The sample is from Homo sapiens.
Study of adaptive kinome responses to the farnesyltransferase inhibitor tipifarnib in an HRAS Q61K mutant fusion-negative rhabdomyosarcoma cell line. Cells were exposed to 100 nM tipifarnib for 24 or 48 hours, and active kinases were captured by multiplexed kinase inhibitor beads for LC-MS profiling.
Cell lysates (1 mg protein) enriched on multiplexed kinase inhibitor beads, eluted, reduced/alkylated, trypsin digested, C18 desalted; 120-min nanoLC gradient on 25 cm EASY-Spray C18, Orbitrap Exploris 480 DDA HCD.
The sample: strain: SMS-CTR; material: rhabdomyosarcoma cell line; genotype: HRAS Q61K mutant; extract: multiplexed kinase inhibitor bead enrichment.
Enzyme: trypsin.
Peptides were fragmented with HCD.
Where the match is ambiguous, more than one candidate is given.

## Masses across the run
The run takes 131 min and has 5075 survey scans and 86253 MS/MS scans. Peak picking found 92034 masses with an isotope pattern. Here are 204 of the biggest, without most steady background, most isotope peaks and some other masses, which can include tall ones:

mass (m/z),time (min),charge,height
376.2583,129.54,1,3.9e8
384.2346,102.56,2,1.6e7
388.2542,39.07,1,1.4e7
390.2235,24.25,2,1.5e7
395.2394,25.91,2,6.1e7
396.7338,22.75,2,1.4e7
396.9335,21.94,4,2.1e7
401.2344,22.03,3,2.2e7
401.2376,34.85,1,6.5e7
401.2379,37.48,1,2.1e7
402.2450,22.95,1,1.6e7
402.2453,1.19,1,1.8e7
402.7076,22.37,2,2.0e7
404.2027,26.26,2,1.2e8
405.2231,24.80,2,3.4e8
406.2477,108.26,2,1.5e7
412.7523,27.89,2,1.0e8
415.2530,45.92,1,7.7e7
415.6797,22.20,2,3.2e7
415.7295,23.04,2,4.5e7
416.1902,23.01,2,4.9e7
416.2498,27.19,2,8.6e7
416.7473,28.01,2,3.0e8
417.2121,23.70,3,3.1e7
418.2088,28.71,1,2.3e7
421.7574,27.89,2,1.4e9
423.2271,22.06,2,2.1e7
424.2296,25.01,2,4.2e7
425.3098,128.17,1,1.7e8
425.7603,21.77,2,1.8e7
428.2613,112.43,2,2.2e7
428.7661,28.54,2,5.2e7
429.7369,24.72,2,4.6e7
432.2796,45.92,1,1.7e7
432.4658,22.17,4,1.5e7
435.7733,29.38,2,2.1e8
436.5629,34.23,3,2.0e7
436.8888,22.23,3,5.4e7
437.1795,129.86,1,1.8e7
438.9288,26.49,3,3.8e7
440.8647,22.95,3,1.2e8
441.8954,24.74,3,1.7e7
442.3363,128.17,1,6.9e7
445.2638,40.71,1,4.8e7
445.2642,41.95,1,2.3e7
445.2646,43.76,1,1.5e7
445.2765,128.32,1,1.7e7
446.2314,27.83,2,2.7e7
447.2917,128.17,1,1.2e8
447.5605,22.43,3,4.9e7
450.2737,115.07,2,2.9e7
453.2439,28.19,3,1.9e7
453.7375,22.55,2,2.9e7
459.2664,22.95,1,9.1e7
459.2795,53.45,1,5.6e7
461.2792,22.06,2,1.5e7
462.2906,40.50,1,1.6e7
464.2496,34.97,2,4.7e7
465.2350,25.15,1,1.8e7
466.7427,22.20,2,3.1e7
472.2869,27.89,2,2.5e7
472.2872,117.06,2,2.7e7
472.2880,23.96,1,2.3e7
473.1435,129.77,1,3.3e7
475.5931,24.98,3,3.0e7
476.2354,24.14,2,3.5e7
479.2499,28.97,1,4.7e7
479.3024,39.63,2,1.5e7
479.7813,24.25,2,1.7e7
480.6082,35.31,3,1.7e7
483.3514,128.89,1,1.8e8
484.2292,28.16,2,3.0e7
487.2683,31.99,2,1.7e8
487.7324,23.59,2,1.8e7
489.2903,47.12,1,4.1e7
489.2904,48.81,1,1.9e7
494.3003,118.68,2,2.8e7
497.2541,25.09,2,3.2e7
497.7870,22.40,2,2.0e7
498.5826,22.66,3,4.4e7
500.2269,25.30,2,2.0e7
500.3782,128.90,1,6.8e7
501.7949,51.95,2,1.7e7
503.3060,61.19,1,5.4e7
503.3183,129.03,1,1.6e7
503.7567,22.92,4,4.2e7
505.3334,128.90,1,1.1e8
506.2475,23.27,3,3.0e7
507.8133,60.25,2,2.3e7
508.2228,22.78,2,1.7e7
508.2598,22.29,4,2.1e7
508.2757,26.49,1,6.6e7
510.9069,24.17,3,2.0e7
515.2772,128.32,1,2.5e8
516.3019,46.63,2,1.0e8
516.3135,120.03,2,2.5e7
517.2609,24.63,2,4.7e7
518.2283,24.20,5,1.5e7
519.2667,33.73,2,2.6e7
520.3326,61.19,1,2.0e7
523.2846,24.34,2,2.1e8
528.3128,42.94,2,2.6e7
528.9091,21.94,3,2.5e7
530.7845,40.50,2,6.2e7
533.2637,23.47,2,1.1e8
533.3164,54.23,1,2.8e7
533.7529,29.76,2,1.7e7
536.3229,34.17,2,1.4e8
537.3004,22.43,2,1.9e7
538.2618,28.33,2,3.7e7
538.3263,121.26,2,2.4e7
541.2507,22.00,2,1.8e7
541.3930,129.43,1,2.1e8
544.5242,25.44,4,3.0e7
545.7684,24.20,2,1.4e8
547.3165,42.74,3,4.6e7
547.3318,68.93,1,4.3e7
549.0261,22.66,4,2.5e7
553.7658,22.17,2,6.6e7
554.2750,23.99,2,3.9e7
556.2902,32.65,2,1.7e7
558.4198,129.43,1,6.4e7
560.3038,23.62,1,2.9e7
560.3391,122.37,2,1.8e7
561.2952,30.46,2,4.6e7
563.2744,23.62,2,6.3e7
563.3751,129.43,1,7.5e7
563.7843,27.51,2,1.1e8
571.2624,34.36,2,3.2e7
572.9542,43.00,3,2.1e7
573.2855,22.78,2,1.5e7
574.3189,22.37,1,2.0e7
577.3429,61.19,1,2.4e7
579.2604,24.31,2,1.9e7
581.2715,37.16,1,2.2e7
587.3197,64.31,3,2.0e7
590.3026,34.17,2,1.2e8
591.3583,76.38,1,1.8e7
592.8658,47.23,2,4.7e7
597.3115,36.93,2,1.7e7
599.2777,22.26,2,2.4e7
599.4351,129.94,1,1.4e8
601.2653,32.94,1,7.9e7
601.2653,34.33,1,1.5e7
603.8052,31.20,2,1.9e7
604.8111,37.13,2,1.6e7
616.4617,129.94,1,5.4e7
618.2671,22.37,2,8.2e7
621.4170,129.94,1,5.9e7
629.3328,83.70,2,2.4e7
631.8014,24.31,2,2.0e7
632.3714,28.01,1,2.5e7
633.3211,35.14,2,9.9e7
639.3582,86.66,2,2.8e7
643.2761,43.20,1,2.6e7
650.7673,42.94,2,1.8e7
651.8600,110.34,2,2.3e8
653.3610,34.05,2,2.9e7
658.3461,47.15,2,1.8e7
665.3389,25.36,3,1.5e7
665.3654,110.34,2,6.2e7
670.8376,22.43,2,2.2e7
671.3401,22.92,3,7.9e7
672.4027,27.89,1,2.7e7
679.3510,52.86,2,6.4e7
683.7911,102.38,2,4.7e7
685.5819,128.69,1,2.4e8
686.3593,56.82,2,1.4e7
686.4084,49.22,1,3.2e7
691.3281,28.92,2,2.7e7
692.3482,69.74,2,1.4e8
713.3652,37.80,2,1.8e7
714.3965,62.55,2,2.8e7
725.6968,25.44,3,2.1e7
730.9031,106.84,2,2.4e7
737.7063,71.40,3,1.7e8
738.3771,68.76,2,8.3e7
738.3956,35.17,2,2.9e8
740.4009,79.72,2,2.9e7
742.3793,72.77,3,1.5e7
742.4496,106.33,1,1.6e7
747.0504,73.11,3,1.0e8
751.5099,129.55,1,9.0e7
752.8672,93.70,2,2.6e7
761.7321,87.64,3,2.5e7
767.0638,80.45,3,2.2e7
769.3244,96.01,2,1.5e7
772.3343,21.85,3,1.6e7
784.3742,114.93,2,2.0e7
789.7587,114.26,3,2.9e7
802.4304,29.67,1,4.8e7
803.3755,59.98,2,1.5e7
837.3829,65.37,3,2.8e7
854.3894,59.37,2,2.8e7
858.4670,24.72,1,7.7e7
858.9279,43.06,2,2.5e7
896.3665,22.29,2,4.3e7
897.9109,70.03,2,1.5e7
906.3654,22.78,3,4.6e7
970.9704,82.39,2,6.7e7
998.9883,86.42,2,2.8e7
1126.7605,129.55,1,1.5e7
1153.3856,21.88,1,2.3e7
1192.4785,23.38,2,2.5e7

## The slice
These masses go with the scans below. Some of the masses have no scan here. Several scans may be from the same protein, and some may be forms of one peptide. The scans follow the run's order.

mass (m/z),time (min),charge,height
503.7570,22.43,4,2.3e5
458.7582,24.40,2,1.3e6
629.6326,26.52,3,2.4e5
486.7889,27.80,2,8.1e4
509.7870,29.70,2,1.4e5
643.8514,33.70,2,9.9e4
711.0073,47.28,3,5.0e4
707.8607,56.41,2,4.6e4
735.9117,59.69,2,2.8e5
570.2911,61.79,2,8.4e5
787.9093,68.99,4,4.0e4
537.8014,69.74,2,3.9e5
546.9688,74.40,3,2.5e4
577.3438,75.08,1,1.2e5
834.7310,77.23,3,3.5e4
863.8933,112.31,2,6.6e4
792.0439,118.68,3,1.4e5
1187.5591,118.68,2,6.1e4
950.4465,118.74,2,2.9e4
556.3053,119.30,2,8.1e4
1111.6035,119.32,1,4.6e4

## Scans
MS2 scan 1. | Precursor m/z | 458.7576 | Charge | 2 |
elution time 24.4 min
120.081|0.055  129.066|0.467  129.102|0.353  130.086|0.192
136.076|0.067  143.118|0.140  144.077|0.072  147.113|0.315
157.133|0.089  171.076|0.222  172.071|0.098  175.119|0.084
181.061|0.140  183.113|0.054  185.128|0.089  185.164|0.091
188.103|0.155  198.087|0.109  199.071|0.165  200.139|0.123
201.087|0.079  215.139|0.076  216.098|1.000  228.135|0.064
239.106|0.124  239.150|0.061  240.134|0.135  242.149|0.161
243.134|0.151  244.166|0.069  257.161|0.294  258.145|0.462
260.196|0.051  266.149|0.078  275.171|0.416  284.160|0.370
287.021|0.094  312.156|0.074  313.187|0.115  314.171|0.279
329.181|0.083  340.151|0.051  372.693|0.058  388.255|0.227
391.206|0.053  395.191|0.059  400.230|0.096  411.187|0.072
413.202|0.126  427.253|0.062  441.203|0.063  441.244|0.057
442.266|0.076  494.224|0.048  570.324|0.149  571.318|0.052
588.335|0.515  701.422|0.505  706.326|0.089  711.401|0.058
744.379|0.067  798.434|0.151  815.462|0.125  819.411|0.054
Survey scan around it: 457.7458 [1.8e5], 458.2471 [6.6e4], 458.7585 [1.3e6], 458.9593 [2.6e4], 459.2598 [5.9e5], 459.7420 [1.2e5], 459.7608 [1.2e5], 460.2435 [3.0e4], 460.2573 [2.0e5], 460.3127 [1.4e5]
Suggested sequence: TNLEALQK
Reliability: almost certain
From: Dual specificity mitogen-activated protein kinase kinase 1 (MAP2K1, Q02750)
Ions assigned: 147.113 (y1), 275.171 (y2), 388.255 (y3), 588.335 (y5), 701.422 (y6), 815.462 (y7), 216.098 (b2), 329.181 (b3), 129.102 (y1-H2O), 130.086 (y1-NH3), 257.161 (y2-H2O), 258.145 (y2-NH3), 442.266 (y4-NH3), 570.324 (y5-H2O), 798.434 (y7-NH3), 198.087 (b2-H2O), 199.071 (b2-NH3), 312.156 (b3-NH3), 188.103 (a2), 157.133 (internal-AL-CO), 185.128 (internal-AL), 200.139 (internal-NL-CO), 201.087 (internal-EA), 215.139 (internal-LE-CO), 228.135 (internal-NL), 242.149 (internal-LQ), 243.134 (internal-LE), 313.187 (internal-ALQ), 314.171 (internal-LEA), 427.253 (internal-LEAL)

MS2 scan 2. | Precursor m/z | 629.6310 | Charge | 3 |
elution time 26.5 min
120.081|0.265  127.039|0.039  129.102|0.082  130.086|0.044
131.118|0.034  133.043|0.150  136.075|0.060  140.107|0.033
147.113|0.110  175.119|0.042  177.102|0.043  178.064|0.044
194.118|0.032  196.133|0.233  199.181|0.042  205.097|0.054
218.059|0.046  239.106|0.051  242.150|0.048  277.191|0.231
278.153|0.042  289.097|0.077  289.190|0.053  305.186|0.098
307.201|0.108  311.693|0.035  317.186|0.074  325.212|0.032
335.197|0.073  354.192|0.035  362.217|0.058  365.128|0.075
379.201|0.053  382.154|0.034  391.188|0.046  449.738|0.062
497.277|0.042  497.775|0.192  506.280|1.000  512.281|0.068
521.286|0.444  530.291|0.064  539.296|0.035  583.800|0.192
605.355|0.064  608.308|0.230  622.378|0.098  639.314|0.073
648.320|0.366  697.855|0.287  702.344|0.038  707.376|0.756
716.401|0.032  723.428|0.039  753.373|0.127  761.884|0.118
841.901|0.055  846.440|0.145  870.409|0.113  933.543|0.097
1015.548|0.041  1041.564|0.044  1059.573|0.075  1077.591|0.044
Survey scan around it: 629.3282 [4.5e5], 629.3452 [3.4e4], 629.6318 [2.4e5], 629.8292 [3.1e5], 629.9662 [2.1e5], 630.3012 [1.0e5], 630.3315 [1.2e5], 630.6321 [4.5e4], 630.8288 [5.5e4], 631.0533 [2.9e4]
Suggested sequence: FGC(+57.02)QVEGDAAETPPRPR
Reliability: almost certain
From: Dual specificity mitogen-activated protein kinase kinase 1 (MAP2K1, Q02750)
Ions assigned: 175.119 (y1), 622.378 (y5), 311.693 (y5^2), 723.428 (y6), 362.217 (y6^2), 497.775 (y9^2), 583.800 (y11^2), 648.320 (y12^2), 697.855 (y13^2), 761.884 (y14^2), 841.901 (y15^2), 870.409 (y16^2), 205.097 (b2), 365.128 (b3), 605.355 (y5-NH3), 639.314 (y12-H2O^2), 753.373 (y14-NH3^2), 177.102 (a2), 120.081 (imm. F), 133.043 (imm. C(cam))

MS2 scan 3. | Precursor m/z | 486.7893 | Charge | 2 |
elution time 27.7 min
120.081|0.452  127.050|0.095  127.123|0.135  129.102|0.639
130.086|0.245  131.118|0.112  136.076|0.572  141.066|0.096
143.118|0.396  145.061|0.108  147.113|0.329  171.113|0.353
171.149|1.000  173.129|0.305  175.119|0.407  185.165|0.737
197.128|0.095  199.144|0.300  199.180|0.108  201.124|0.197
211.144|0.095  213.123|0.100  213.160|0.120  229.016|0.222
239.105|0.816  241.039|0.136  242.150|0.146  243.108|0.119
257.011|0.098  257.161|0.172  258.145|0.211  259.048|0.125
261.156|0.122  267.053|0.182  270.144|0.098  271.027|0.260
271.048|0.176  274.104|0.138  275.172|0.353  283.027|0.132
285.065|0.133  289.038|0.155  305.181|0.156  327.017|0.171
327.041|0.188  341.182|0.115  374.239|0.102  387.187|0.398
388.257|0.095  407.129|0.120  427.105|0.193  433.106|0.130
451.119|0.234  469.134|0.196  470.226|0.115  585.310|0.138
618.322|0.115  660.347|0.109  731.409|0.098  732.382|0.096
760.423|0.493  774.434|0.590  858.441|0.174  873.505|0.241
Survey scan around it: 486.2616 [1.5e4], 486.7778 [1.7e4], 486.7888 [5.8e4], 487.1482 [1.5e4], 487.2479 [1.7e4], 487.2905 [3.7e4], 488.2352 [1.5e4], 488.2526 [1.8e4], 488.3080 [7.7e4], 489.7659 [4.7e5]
Suggested sequence: VIGSELVQK
Reliability: highly likely
Ions assigned: 147.113 (y1), 275.172 (y2), 374.239 (y3), 760.423 (y7), 873.505 (y8), 213.160 (b2), 129.102 (y1-H2O), 130.086 (y1-NH3), 257.161 (y2-H2O), 258.145 (y2-NH3), 185.165 (a2)

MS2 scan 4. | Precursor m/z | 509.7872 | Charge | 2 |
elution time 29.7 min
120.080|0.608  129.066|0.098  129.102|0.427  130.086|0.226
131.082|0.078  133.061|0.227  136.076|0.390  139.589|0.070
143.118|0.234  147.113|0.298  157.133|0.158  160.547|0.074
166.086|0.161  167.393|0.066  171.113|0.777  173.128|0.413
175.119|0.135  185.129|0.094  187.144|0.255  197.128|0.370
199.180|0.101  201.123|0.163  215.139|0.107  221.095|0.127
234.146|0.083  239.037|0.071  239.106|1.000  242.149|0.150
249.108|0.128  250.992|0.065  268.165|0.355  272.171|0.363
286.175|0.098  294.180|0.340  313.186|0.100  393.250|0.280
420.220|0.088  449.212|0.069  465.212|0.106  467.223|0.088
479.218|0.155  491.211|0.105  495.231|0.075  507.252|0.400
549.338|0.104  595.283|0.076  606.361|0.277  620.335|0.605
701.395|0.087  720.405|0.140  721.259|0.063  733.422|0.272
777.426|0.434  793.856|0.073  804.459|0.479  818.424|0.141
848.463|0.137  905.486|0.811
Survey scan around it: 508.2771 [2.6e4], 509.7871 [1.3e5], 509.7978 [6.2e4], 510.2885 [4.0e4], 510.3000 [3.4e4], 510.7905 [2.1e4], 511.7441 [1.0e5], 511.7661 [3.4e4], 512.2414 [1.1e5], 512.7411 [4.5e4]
Suggested sequence: LGAGNGGVVFK
Reliability: almost certain
From: Dual specificity mitogen-activated protein kinase kinase 1 (MAP2K1, Q02750)
Ions assigned: 147.113 (y1), 294.180 (y2), 393.250 (y3), 549.338 (y5), 606.361 (y6), 720.405 (y7), 777.426 (y8), 848.463 (y9), 905.486 (y10), 171.113 (b2), 242.149 (b3), 129.102 (y1-H2O), 130.086 (y1-NH3), 143.118 (a2), 313.186 (internal-GGVV), 120.080 (imm. F)

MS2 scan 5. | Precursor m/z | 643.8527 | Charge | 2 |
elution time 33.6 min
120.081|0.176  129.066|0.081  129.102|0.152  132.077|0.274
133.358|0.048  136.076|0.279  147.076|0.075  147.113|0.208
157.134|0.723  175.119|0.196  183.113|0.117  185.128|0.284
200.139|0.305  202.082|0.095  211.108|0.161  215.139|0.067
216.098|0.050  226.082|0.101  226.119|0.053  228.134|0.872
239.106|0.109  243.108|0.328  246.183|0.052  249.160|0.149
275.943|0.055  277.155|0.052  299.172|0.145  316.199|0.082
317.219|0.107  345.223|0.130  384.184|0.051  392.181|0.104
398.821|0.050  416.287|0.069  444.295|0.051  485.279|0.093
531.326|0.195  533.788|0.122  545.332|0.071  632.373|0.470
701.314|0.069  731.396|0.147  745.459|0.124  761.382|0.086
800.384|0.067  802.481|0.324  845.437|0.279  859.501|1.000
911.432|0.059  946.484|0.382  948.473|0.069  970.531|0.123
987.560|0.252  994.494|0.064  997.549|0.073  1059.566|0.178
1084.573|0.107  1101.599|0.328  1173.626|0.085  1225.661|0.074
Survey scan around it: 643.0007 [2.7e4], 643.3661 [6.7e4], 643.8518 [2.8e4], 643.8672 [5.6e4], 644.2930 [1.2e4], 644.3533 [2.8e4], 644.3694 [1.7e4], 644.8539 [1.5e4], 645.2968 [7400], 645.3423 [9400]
Suggested sequence: INITNGEEVAVK
Reliability: almost certain
From: Casein kinase I isoform alpha (CSNK1A1, P48729)
Ions assigned: 147.113 (y1), 246.183 (y2), 317.219 (y3), 416.287 (y4), 545.332 (y5), 731.396 (y7), 845.437 (y8), 946.484 (y9), 1059.566 (y10), 1173.626 (y11), 228.134 (b2), 129.102 (y1-H2O), 211.108 (b2-NH3), 200.139 (a2)

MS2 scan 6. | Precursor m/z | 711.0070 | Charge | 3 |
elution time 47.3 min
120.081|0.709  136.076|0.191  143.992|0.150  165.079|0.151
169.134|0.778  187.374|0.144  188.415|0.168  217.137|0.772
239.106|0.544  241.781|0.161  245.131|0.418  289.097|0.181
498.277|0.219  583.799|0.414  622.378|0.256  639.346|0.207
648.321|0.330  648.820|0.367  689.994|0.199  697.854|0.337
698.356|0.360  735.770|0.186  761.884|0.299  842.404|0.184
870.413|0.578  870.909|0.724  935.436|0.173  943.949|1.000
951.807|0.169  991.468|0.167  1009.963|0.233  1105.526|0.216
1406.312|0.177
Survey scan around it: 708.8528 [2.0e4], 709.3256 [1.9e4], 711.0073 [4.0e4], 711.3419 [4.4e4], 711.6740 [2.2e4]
Compared with scan 2, the neutral mass is about 244.13 Da heavier. Shared peaks include scan 2's y5, y11^2, y12^2, y13^2, y14^2 and y16^2.
Suggested sequence: LMFGC(+57.02)QVEGDAAETPPRPR
Reliability: highly likely
From: Dual specificity mitogen-activated protein kinase kinase 1 (MAP2K1, Q02750)
Ions assigned: 622.378 (y5), 583.799 (y11^2), 648.321 (y12^2), 697.854 (y13^2), 761.884 (y14^2), 870.413 (y16^2), 943.949 (y17^2), 245.131 (b2), 935.436 (y17-NH3^2), 217.137 (a2), 289.097 (internal-C(+57.02)Q), 120.081 (imm. F), 648.820 (y12^2 iso1), 698.356 (y13^2 iso1), 870.909 (y16^2 iso1)

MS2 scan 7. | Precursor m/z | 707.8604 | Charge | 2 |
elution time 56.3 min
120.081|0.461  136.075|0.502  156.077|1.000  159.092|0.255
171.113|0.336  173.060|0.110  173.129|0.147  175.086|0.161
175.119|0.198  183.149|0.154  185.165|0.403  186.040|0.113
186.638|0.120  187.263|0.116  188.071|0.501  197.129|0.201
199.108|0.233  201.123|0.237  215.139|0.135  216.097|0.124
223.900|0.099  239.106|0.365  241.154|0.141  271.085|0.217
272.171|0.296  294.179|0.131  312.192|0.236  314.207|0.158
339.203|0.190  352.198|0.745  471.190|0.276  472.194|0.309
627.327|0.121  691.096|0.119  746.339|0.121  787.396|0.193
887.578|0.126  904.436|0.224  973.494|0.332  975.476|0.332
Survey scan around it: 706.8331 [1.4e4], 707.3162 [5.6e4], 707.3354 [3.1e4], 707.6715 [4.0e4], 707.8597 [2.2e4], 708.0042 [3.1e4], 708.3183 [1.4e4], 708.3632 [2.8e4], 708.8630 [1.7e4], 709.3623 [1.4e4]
Suggested sequence: TPIQAGGYGAFPVH
Reliability: almost certain
From: Serine/threonine-protein kinase B-raf (BRAF, P15056)
Ions assigned: 156.077 (y1), 352.198 (y3), 627.327 (y6), 904.436 (y9), 975.476 (y10), 199.108 (b2), 312.192 (b3), 294.179 (b3-H2O), 171.113 (a2), 197.129 (internal-PV), 339.203 (internal-PIQ), 120.081 (imm. F), 136.075 (imm. Y)

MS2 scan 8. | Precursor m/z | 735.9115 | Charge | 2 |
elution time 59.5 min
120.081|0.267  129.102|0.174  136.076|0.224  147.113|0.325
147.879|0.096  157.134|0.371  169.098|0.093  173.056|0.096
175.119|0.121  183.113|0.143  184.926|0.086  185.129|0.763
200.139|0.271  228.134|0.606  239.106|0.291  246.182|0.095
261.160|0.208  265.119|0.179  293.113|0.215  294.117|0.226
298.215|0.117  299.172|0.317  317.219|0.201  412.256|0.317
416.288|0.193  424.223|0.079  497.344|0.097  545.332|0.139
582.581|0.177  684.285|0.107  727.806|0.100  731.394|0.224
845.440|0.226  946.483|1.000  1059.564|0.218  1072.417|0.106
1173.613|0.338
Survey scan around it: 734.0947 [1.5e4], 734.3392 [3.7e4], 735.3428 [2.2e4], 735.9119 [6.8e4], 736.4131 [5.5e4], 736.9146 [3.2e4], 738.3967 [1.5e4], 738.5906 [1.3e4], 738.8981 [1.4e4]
Compared with scan 5, the neutral mass is about 184.12 Da heavier. Recurring here: that scan's y3, y4, y5, y7, y8, y9, y10 and y11. Shifted by that mass: scan 5's b2 to 412.256 (b4 here).
Suggested sequence: LAINITNGEEVAVK
Reliability: almost certain
From: Casein kinase I isoform alpha (CSNK1A1, P48729)
Ions assigned: 147.113 (y1), 246.182 (y2), 317.219 (y3), 416.288 (y4), 545.332 (y5), 731.394 (y7), 845.440 (y8), 946.483 (y9), 1059.564 (y10), 1173.613 (y11), 185.129 (b2), 298.215 (b3), 412.256 (b4), 129.102 (y1-H2O), 157.134 (a2), 200.139 (internal-IN-CO), 228.134 (internal-IN), 299.172 (internal-AIN)

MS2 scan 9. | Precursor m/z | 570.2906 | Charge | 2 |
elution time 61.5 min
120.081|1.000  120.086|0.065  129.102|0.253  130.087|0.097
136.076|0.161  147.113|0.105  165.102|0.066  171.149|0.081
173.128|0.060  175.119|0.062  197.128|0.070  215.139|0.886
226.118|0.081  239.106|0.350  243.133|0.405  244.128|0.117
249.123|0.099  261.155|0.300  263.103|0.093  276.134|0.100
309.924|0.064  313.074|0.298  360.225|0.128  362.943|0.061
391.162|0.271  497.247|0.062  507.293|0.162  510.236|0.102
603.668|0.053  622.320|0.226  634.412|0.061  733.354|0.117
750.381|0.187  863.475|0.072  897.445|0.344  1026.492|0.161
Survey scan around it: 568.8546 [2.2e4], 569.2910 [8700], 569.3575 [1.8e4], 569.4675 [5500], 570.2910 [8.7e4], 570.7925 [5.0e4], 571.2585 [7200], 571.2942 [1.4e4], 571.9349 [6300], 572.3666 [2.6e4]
Suggested sequence: LEFQDFVNK
Reliability: almost certain
From: Dual specificity mitogen-activated protein kinase kinase 1 (MAP2K1, Q02750)
Ions assigned: 147.113 (y1), 261.155 (y2), 360.225 (y3), 507.293 (y4), 622.320 (y5), 750.381 (y6), 897.445 (y7), 1026.492 (y8), 243.133 (b2), 129.102 (y1-H2O), 130.087 (y1-NH3), 244.128 (y2-NH3), 733.354 (y6-NH3), 215.139 (a2), 263.103 (internal-DF), 276.134 (internal-FQ), 391.162 (internal-FQD), 120.081 (imm. F)

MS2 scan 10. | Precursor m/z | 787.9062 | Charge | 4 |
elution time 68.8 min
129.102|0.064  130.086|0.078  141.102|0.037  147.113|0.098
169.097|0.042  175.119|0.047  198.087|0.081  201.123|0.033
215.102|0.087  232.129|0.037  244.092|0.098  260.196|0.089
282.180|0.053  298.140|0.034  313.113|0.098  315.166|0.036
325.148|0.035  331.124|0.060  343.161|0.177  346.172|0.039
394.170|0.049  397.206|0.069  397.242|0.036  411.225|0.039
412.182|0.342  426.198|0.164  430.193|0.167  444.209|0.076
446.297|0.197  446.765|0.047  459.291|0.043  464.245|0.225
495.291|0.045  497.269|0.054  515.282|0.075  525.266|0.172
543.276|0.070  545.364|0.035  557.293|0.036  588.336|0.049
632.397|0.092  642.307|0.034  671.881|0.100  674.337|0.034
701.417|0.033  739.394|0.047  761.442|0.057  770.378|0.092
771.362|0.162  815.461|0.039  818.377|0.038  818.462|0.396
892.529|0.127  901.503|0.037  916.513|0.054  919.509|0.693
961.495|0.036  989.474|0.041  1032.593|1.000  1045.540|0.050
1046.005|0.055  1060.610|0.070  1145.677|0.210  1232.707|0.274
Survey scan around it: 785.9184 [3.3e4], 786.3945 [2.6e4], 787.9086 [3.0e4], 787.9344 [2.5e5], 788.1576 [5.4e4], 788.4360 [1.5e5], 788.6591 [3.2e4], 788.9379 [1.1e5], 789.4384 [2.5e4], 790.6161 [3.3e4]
Against scan 1, the neutral mass is about 2232.10 Da heavier. Shared peaks include that scan's y1, y5, y6 and y7.
Suggested sequence: KPTPIQLNPAPDGSAVNGTSSAETNLEALQK
Reliability: highly likely
From: Dual specificity mitogen-activated protein kinase kinase 1 (MAP2K1, Q02750)
Ions assigned: 147.113 (y1), 459.291 (y4), 588.336 (y5), 701.417 (y6), 815.461 (y7), 916.513 (y8), 1045.540 (y9), 892.529 (b8), 446.765 (b8^2), 495.291 (b9^2), 1060.610 (b10), 129.102 (y1-H2O), 130.086 (y1-NH3)
Apparently also in the isolation window: VDQSILTGESVSVIK (2+), giving 215.102 (b2), 260.196 (y2), 343.161 (b3), 430.193 (b4), 446.297 (y4), 543.276 (b5), 545.364 (y5), 632.397 (y6), 761.442 (y7), 818.462 (y8), 919.509 (y9), 1032.593 (y10), 1145.677 (y11), 1232.707 (y12)

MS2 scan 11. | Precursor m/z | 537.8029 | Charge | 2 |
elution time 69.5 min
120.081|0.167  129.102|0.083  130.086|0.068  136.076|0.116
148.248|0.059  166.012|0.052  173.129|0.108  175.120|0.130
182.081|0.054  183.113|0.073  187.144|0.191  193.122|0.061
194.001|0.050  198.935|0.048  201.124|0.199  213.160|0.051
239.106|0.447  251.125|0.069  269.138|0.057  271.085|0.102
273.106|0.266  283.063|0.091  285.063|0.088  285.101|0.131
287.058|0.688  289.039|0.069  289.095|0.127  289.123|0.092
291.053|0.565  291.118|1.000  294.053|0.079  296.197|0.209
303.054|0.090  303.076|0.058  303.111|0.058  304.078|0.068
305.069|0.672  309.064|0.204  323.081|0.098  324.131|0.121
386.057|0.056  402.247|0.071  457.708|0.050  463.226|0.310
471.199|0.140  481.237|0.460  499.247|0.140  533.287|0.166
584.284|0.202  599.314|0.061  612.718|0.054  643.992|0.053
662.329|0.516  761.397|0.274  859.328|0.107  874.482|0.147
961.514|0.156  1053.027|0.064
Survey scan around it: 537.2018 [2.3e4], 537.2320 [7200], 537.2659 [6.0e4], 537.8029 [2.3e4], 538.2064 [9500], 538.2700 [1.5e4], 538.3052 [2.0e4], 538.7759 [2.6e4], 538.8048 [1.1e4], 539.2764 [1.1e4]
Suggested sequence: LSLVEMAVGR
Reliability: almost certain
From: Dual specificity mitogen-activated protein kinase kinase 1 (MAP2K1, Q02750)
Ions assigned: 175.120 (y1), 402.247 (y4), 533.287 (y5), 662.329 (y6), 761.397 (y7), 874.482 (y8), 961.514 (y9), 201.124 (b2), 183.113 (b2-H2O), 296.197 (b3-H2O), 173.129 (a2)

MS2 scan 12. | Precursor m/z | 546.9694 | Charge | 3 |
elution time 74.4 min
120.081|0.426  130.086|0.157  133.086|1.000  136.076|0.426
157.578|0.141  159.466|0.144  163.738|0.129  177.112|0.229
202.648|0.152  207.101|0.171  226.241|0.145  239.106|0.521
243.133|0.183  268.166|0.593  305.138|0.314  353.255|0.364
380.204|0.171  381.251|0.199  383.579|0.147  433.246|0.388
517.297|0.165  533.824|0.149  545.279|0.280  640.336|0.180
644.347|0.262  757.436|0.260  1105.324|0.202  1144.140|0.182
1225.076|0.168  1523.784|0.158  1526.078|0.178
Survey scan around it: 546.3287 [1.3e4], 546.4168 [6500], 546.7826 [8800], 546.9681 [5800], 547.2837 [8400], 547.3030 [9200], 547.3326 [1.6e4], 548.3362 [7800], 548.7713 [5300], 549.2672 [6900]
Suggested sequence: QAAQQLLEIVQNQR
Reliability: highly likely
From: Diphthine methyl ester synthase (DPH5, Q9H2P9)
Ions assigned: 545.279 (y4), 644.347 (y5), 757.436 (y6), 640.336 (b6)

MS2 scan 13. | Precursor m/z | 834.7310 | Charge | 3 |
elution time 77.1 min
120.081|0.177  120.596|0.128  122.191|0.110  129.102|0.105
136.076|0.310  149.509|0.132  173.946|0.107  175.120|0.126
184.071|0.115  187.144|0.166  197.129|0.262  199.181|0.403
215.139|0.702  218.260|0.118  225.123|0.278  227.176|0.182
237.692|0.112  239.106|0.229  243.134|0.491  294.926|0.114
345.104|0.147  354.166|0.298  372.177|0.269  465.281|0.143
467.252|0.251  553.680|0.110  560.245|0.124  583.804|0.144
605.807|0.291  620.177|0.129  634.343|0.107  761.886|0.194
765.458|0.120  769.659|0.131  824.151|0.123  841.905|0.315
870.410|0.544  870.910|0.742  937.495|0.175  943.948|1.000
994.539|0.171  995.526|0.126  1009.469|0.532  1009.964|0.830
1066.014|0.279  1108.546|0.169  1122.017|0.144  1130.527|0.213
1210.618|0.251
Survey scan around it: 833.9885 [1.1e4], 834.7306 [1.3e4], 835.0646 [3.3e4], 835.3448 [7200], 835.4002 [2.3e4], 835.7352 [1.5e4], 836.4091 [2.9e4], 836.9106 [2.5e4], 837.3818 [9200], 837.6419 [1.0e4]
Relative to scan 6, this peptide measures about 371.17 Da heavier. The peaks in common include scan 6's y11^2, y14^2, y16^2 and y17^2.
Suggested sequence: ELELMFGC(+57.02)QVEGDAAETPPRPR
Reliability: highly likely
From: Dual specificity mitogen-activated protein kinase kinase 1 (MAP2K1, Q02750)
Ions assigned: 175.120 (y1), 994.539 (y9), 583.804 (y11^2), 761.886 (y14^2), 841.905 (y15^2), 870.410 (y16^2), 943.948 (y17^2), 1009.469 (y18^2), 1066.014 (y19^2), 1130.527 (y20^2), 243.134 (b2), 372.177 (b3), 1122.017 (y20-NH3^2), 225.123 (b2-H2O), 354.166 (b3-H2O), 467.252 (b4-H2O), 215.139 (a2), 120.081 (imm. F), 870.910 (y16^2 iso1), 1009.964 (y18^2 iso1)

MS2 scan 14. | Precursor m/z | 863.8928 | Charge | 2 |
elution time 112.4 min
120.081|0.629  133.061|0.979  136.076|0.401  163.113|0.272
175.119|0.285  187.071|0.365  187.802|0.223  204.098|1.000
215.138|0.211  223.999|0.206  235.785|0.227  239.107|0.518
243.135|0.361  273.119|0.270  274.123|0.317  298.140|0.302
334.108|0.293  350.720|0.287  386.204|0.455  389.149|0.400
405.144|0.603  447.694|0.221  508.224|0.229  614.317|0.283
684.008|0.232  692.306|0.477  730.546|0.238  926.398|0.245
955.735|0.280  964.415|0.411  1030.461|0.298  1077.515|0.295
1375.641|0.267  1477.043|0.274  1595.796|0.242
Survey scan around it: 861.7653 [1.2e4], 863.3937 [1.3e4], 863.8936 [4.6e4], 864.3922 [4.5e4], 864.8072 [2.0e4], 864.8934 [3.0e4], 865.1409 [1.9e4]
Suggested sequence: LC(+57.02)DFGVSGQLIDSMAN
Reliability: highly likely
From: Dual specificity mitogen-activated protein kinase kinase 1 (MAP2K1, Q02750) (or a close relative)
Ions assigned: 133.061 (y1), 204.098 (y2), 274.123 (b2), 389.149 (b3), 692.306 (b6), 964.415 (b9), 1077.515 (b10), 187.071 (y2-NH3), 405.144 (y4-NH3), 273.119 (internal-SGQ), 334.108 (internal-DSM), 386.204 (internal-SGQL), 120.081 (imm. F)

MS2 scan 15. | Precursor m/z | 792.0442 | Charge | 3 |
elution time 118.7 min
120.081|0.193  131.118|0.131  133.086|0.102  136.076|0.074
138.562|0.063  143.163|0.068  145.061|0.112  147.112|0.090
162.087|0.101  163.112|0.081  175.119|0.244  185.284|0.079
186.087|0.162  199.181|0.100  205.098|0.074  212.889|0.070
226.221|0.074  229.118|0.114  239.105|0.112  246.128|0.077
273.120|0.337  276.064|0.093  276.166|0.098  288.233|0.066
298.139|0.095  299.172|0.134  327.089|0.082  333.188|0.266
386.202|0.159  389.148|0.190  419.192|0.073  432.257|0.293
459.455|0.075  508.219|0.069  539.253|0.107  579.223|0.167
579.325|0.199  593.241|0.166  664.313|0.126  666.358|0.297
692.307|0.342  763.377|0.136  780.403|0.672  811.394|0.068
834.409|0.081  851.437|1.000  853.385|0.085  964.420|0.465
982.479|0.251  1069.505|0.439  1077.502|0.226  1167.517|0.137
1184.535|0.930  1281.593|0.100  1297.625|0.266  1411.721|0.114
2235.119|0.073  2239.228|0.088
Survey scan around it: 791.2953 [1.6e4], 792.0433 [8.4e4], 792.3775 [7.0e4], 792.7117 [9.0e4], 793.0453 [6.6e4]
Against scan 14, this peptide measures about 647.34 Da heavier. The peaks in common include scan 14's b3, b6, b9 and b10. Shifted by that mass: that scan's y1 to 780.403 (y7 here), y2 to 851.437 (y8 here).
Suggested sequence: LC(+57.02)DFGVSGQLIDSMANSFVGTR
Reliability: almost certain
From: Dual specificity mitogen-activated protein kinase kinase 1 (MAP2K1, Q02750) (or a close relative)
Ions assigned: 175.119 (y1), 276.166 (y2), 333.188 (y3), 432.257 (y4), 579.325 (y5), 666.358 (y6), 780.403 (y7), 851.437 (y8), 982.479 (y9), 1069.505 (y10), 1184.535 (y11), 1297.625 (y12), 389.148 (b3), 593.241 (b5), 692.307 (b6), 964.420 (b9), 1077.502 (b10), 763.377 (y7-NH3), 834.409 (y8-NH3), 1167.517 (y11-NH3), 246.128 (a2), 664.313 (a6), 145.061 (internal-SG), 186.087 (internal-GQ), 205.098 (internal-FG), 229.118 (internal-ID), 273.120 (internal-SGQ), 276.064 (internal-C(+57.02)D), 299.172 (internal-GQL), 386.202 (internal-SGQL), 419.192 (internal-DFGV), 120.081 (imm. F)

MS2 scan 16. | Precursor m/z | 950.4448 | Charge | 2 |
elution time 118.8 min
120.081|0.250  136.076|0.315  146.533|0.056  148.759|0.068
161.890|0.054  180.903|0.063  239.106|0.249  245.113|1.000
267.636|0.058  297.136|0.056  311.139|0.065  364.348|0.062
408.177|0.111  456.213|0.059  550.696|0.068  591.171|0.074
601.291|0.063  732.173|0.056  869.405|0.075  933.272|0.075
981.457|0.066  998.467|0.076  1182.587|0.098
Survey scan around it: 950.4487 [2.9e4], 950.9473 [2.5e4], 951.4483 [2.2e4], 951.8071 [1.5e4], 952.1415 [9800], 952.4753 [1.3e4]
Suggested sequence: EPMIGVNQELAYFYPE
Reliability: highly likely
From: Alpha-S1-casein (CSN1S1, P02662, Bos taurus), a common contaminant
Ions assigned: 245.113 (y2), 408.177 (y3), 869.405 (b8), 998.467 (b9), 1182.587 (b11), 311.139 (internal-YF), 120.081 (imm. F), 136.076 (imm. Y)

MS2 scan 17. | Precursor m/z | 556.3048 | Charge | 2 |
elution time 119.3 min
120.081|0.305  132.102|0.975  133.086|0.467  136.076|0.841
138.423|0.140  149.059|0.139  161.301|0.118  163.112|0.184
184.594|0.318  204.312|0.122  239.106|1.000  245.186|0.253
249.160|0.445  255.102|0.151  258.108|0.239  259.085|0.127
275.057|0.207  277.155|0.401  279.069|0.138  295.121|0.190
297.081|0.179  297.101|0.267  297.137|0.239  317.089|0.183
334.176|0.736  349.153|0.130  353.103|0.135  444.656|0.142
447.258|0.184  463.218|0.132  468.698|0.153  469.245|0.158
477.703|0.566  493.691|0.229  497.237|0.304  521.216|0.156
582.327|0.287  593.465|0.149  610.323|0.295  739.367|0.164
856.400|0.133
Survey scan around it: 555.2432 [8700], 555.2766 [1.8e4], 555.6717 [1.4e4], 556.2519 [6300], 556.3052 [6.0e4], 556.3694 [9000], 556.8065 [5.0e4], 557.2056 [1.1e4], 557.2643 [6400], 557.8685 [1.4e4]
Suggested sequence: YLGYLEQLL
Reliability: almost certain
From: Alpha-S1-casein (CSN1S1, P02662, Bos taurus), a common contaminant
Ions assigned: 132.102 (y1), 245.186 (y2), 277.155 (b2), 334.176 (b3), 497.237 (b4), 610.323 (b5), 739.367 (b6), 249.160 (a2), 469.245 (a4), 582.327 (a5), 447.258 (internal-LGYL), 463.218 (internal-GYLE), 136.076 (imm. Y)

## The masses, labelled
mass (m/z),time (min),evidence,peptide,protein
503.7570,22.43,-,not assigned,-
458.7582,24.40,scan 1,TNLEALQK,MAP2K1
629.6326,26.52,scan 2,FGC(+57.02)QVEGDAAETPPRPR,MAP2K1
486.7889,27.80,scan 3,VIGSELVQK,-
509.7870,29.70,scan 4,LGAGNGGVVFK,MAP2K1
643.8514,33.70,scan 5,INITNGEEVAVK,CSNK1A1
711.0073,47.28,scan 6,LMFGC(+57.02)QVEGDAAETPPRPR,MAP2K1
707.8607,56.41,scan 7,TPIQAGGYGAFPVH,BRAF
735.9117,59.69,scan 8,LAINITNGEEVAVK,CSNK1A1
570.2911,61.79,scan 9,LEFQDFVNK,MAP2K1
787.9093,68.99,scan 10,KPTPIQLNPAPDGSAVNGTSSAETNLEALQK,MAP2K1
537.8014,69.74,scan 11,LSLVEMAVGR,MAP2K1
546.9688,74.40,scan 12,QAAQQLLEIVQNQR,DPH5
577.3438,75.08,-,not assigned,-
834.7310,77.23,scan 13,ELELMFGC(+57.02)QVEGDAAETPPRPR,MAP2K1
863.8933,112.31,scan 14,LC(+57.02)DFGVSGQLIDSMAN,MAP2K1 (or a close relative)
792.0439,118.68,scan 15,LC(+57.02)DFGVSGQLIDSMANSFVGTR,MAP2K1 (or a close relative)
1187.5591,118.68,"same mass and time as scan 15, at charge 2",LC(+57.02)DFGVSGQLIDSMANSFVGTR,MAP2K1 (or a close relative)
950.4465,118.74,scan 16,EPMIGVNQELAYFYPE,"CSN1S1 of Bos taurus, a contaminant"
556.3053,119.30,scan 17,YLGYLEQLL,"CSN1S1 of Bos taurus, a contaminant"
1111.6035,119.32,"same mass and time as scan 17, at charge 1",YLGYLEQLL,"CSN1S1 of Bos taurus, a contaminant"

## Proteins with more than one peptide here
- Scans 1, 2, 4, 6, 9, 10, 11, 13, 14 and 15: 10 peptides of Dual specificity mitogen-activated protein kinase kinase 1 (MAP2K1, Q02750). These scans cover residues 5-35, 74-84, 206-227, 251-260, 270-291 and 332-340 of its 393 residues. 2 of the peptides could also come from a close relative.
- Scans 5 and 8: 2 peptides of Casein kinase I isoform alpha (CSNK1A1, P48729). These scans cover residues 33-46 of its 337 residues.
- Scans 16 and 17: 2 peptides of Alpha-S1-casein (CSN1S1, P02662, Bos taurus), a common contaminant. These scans cover residues 106-114 and 148-163 of its 214 residues.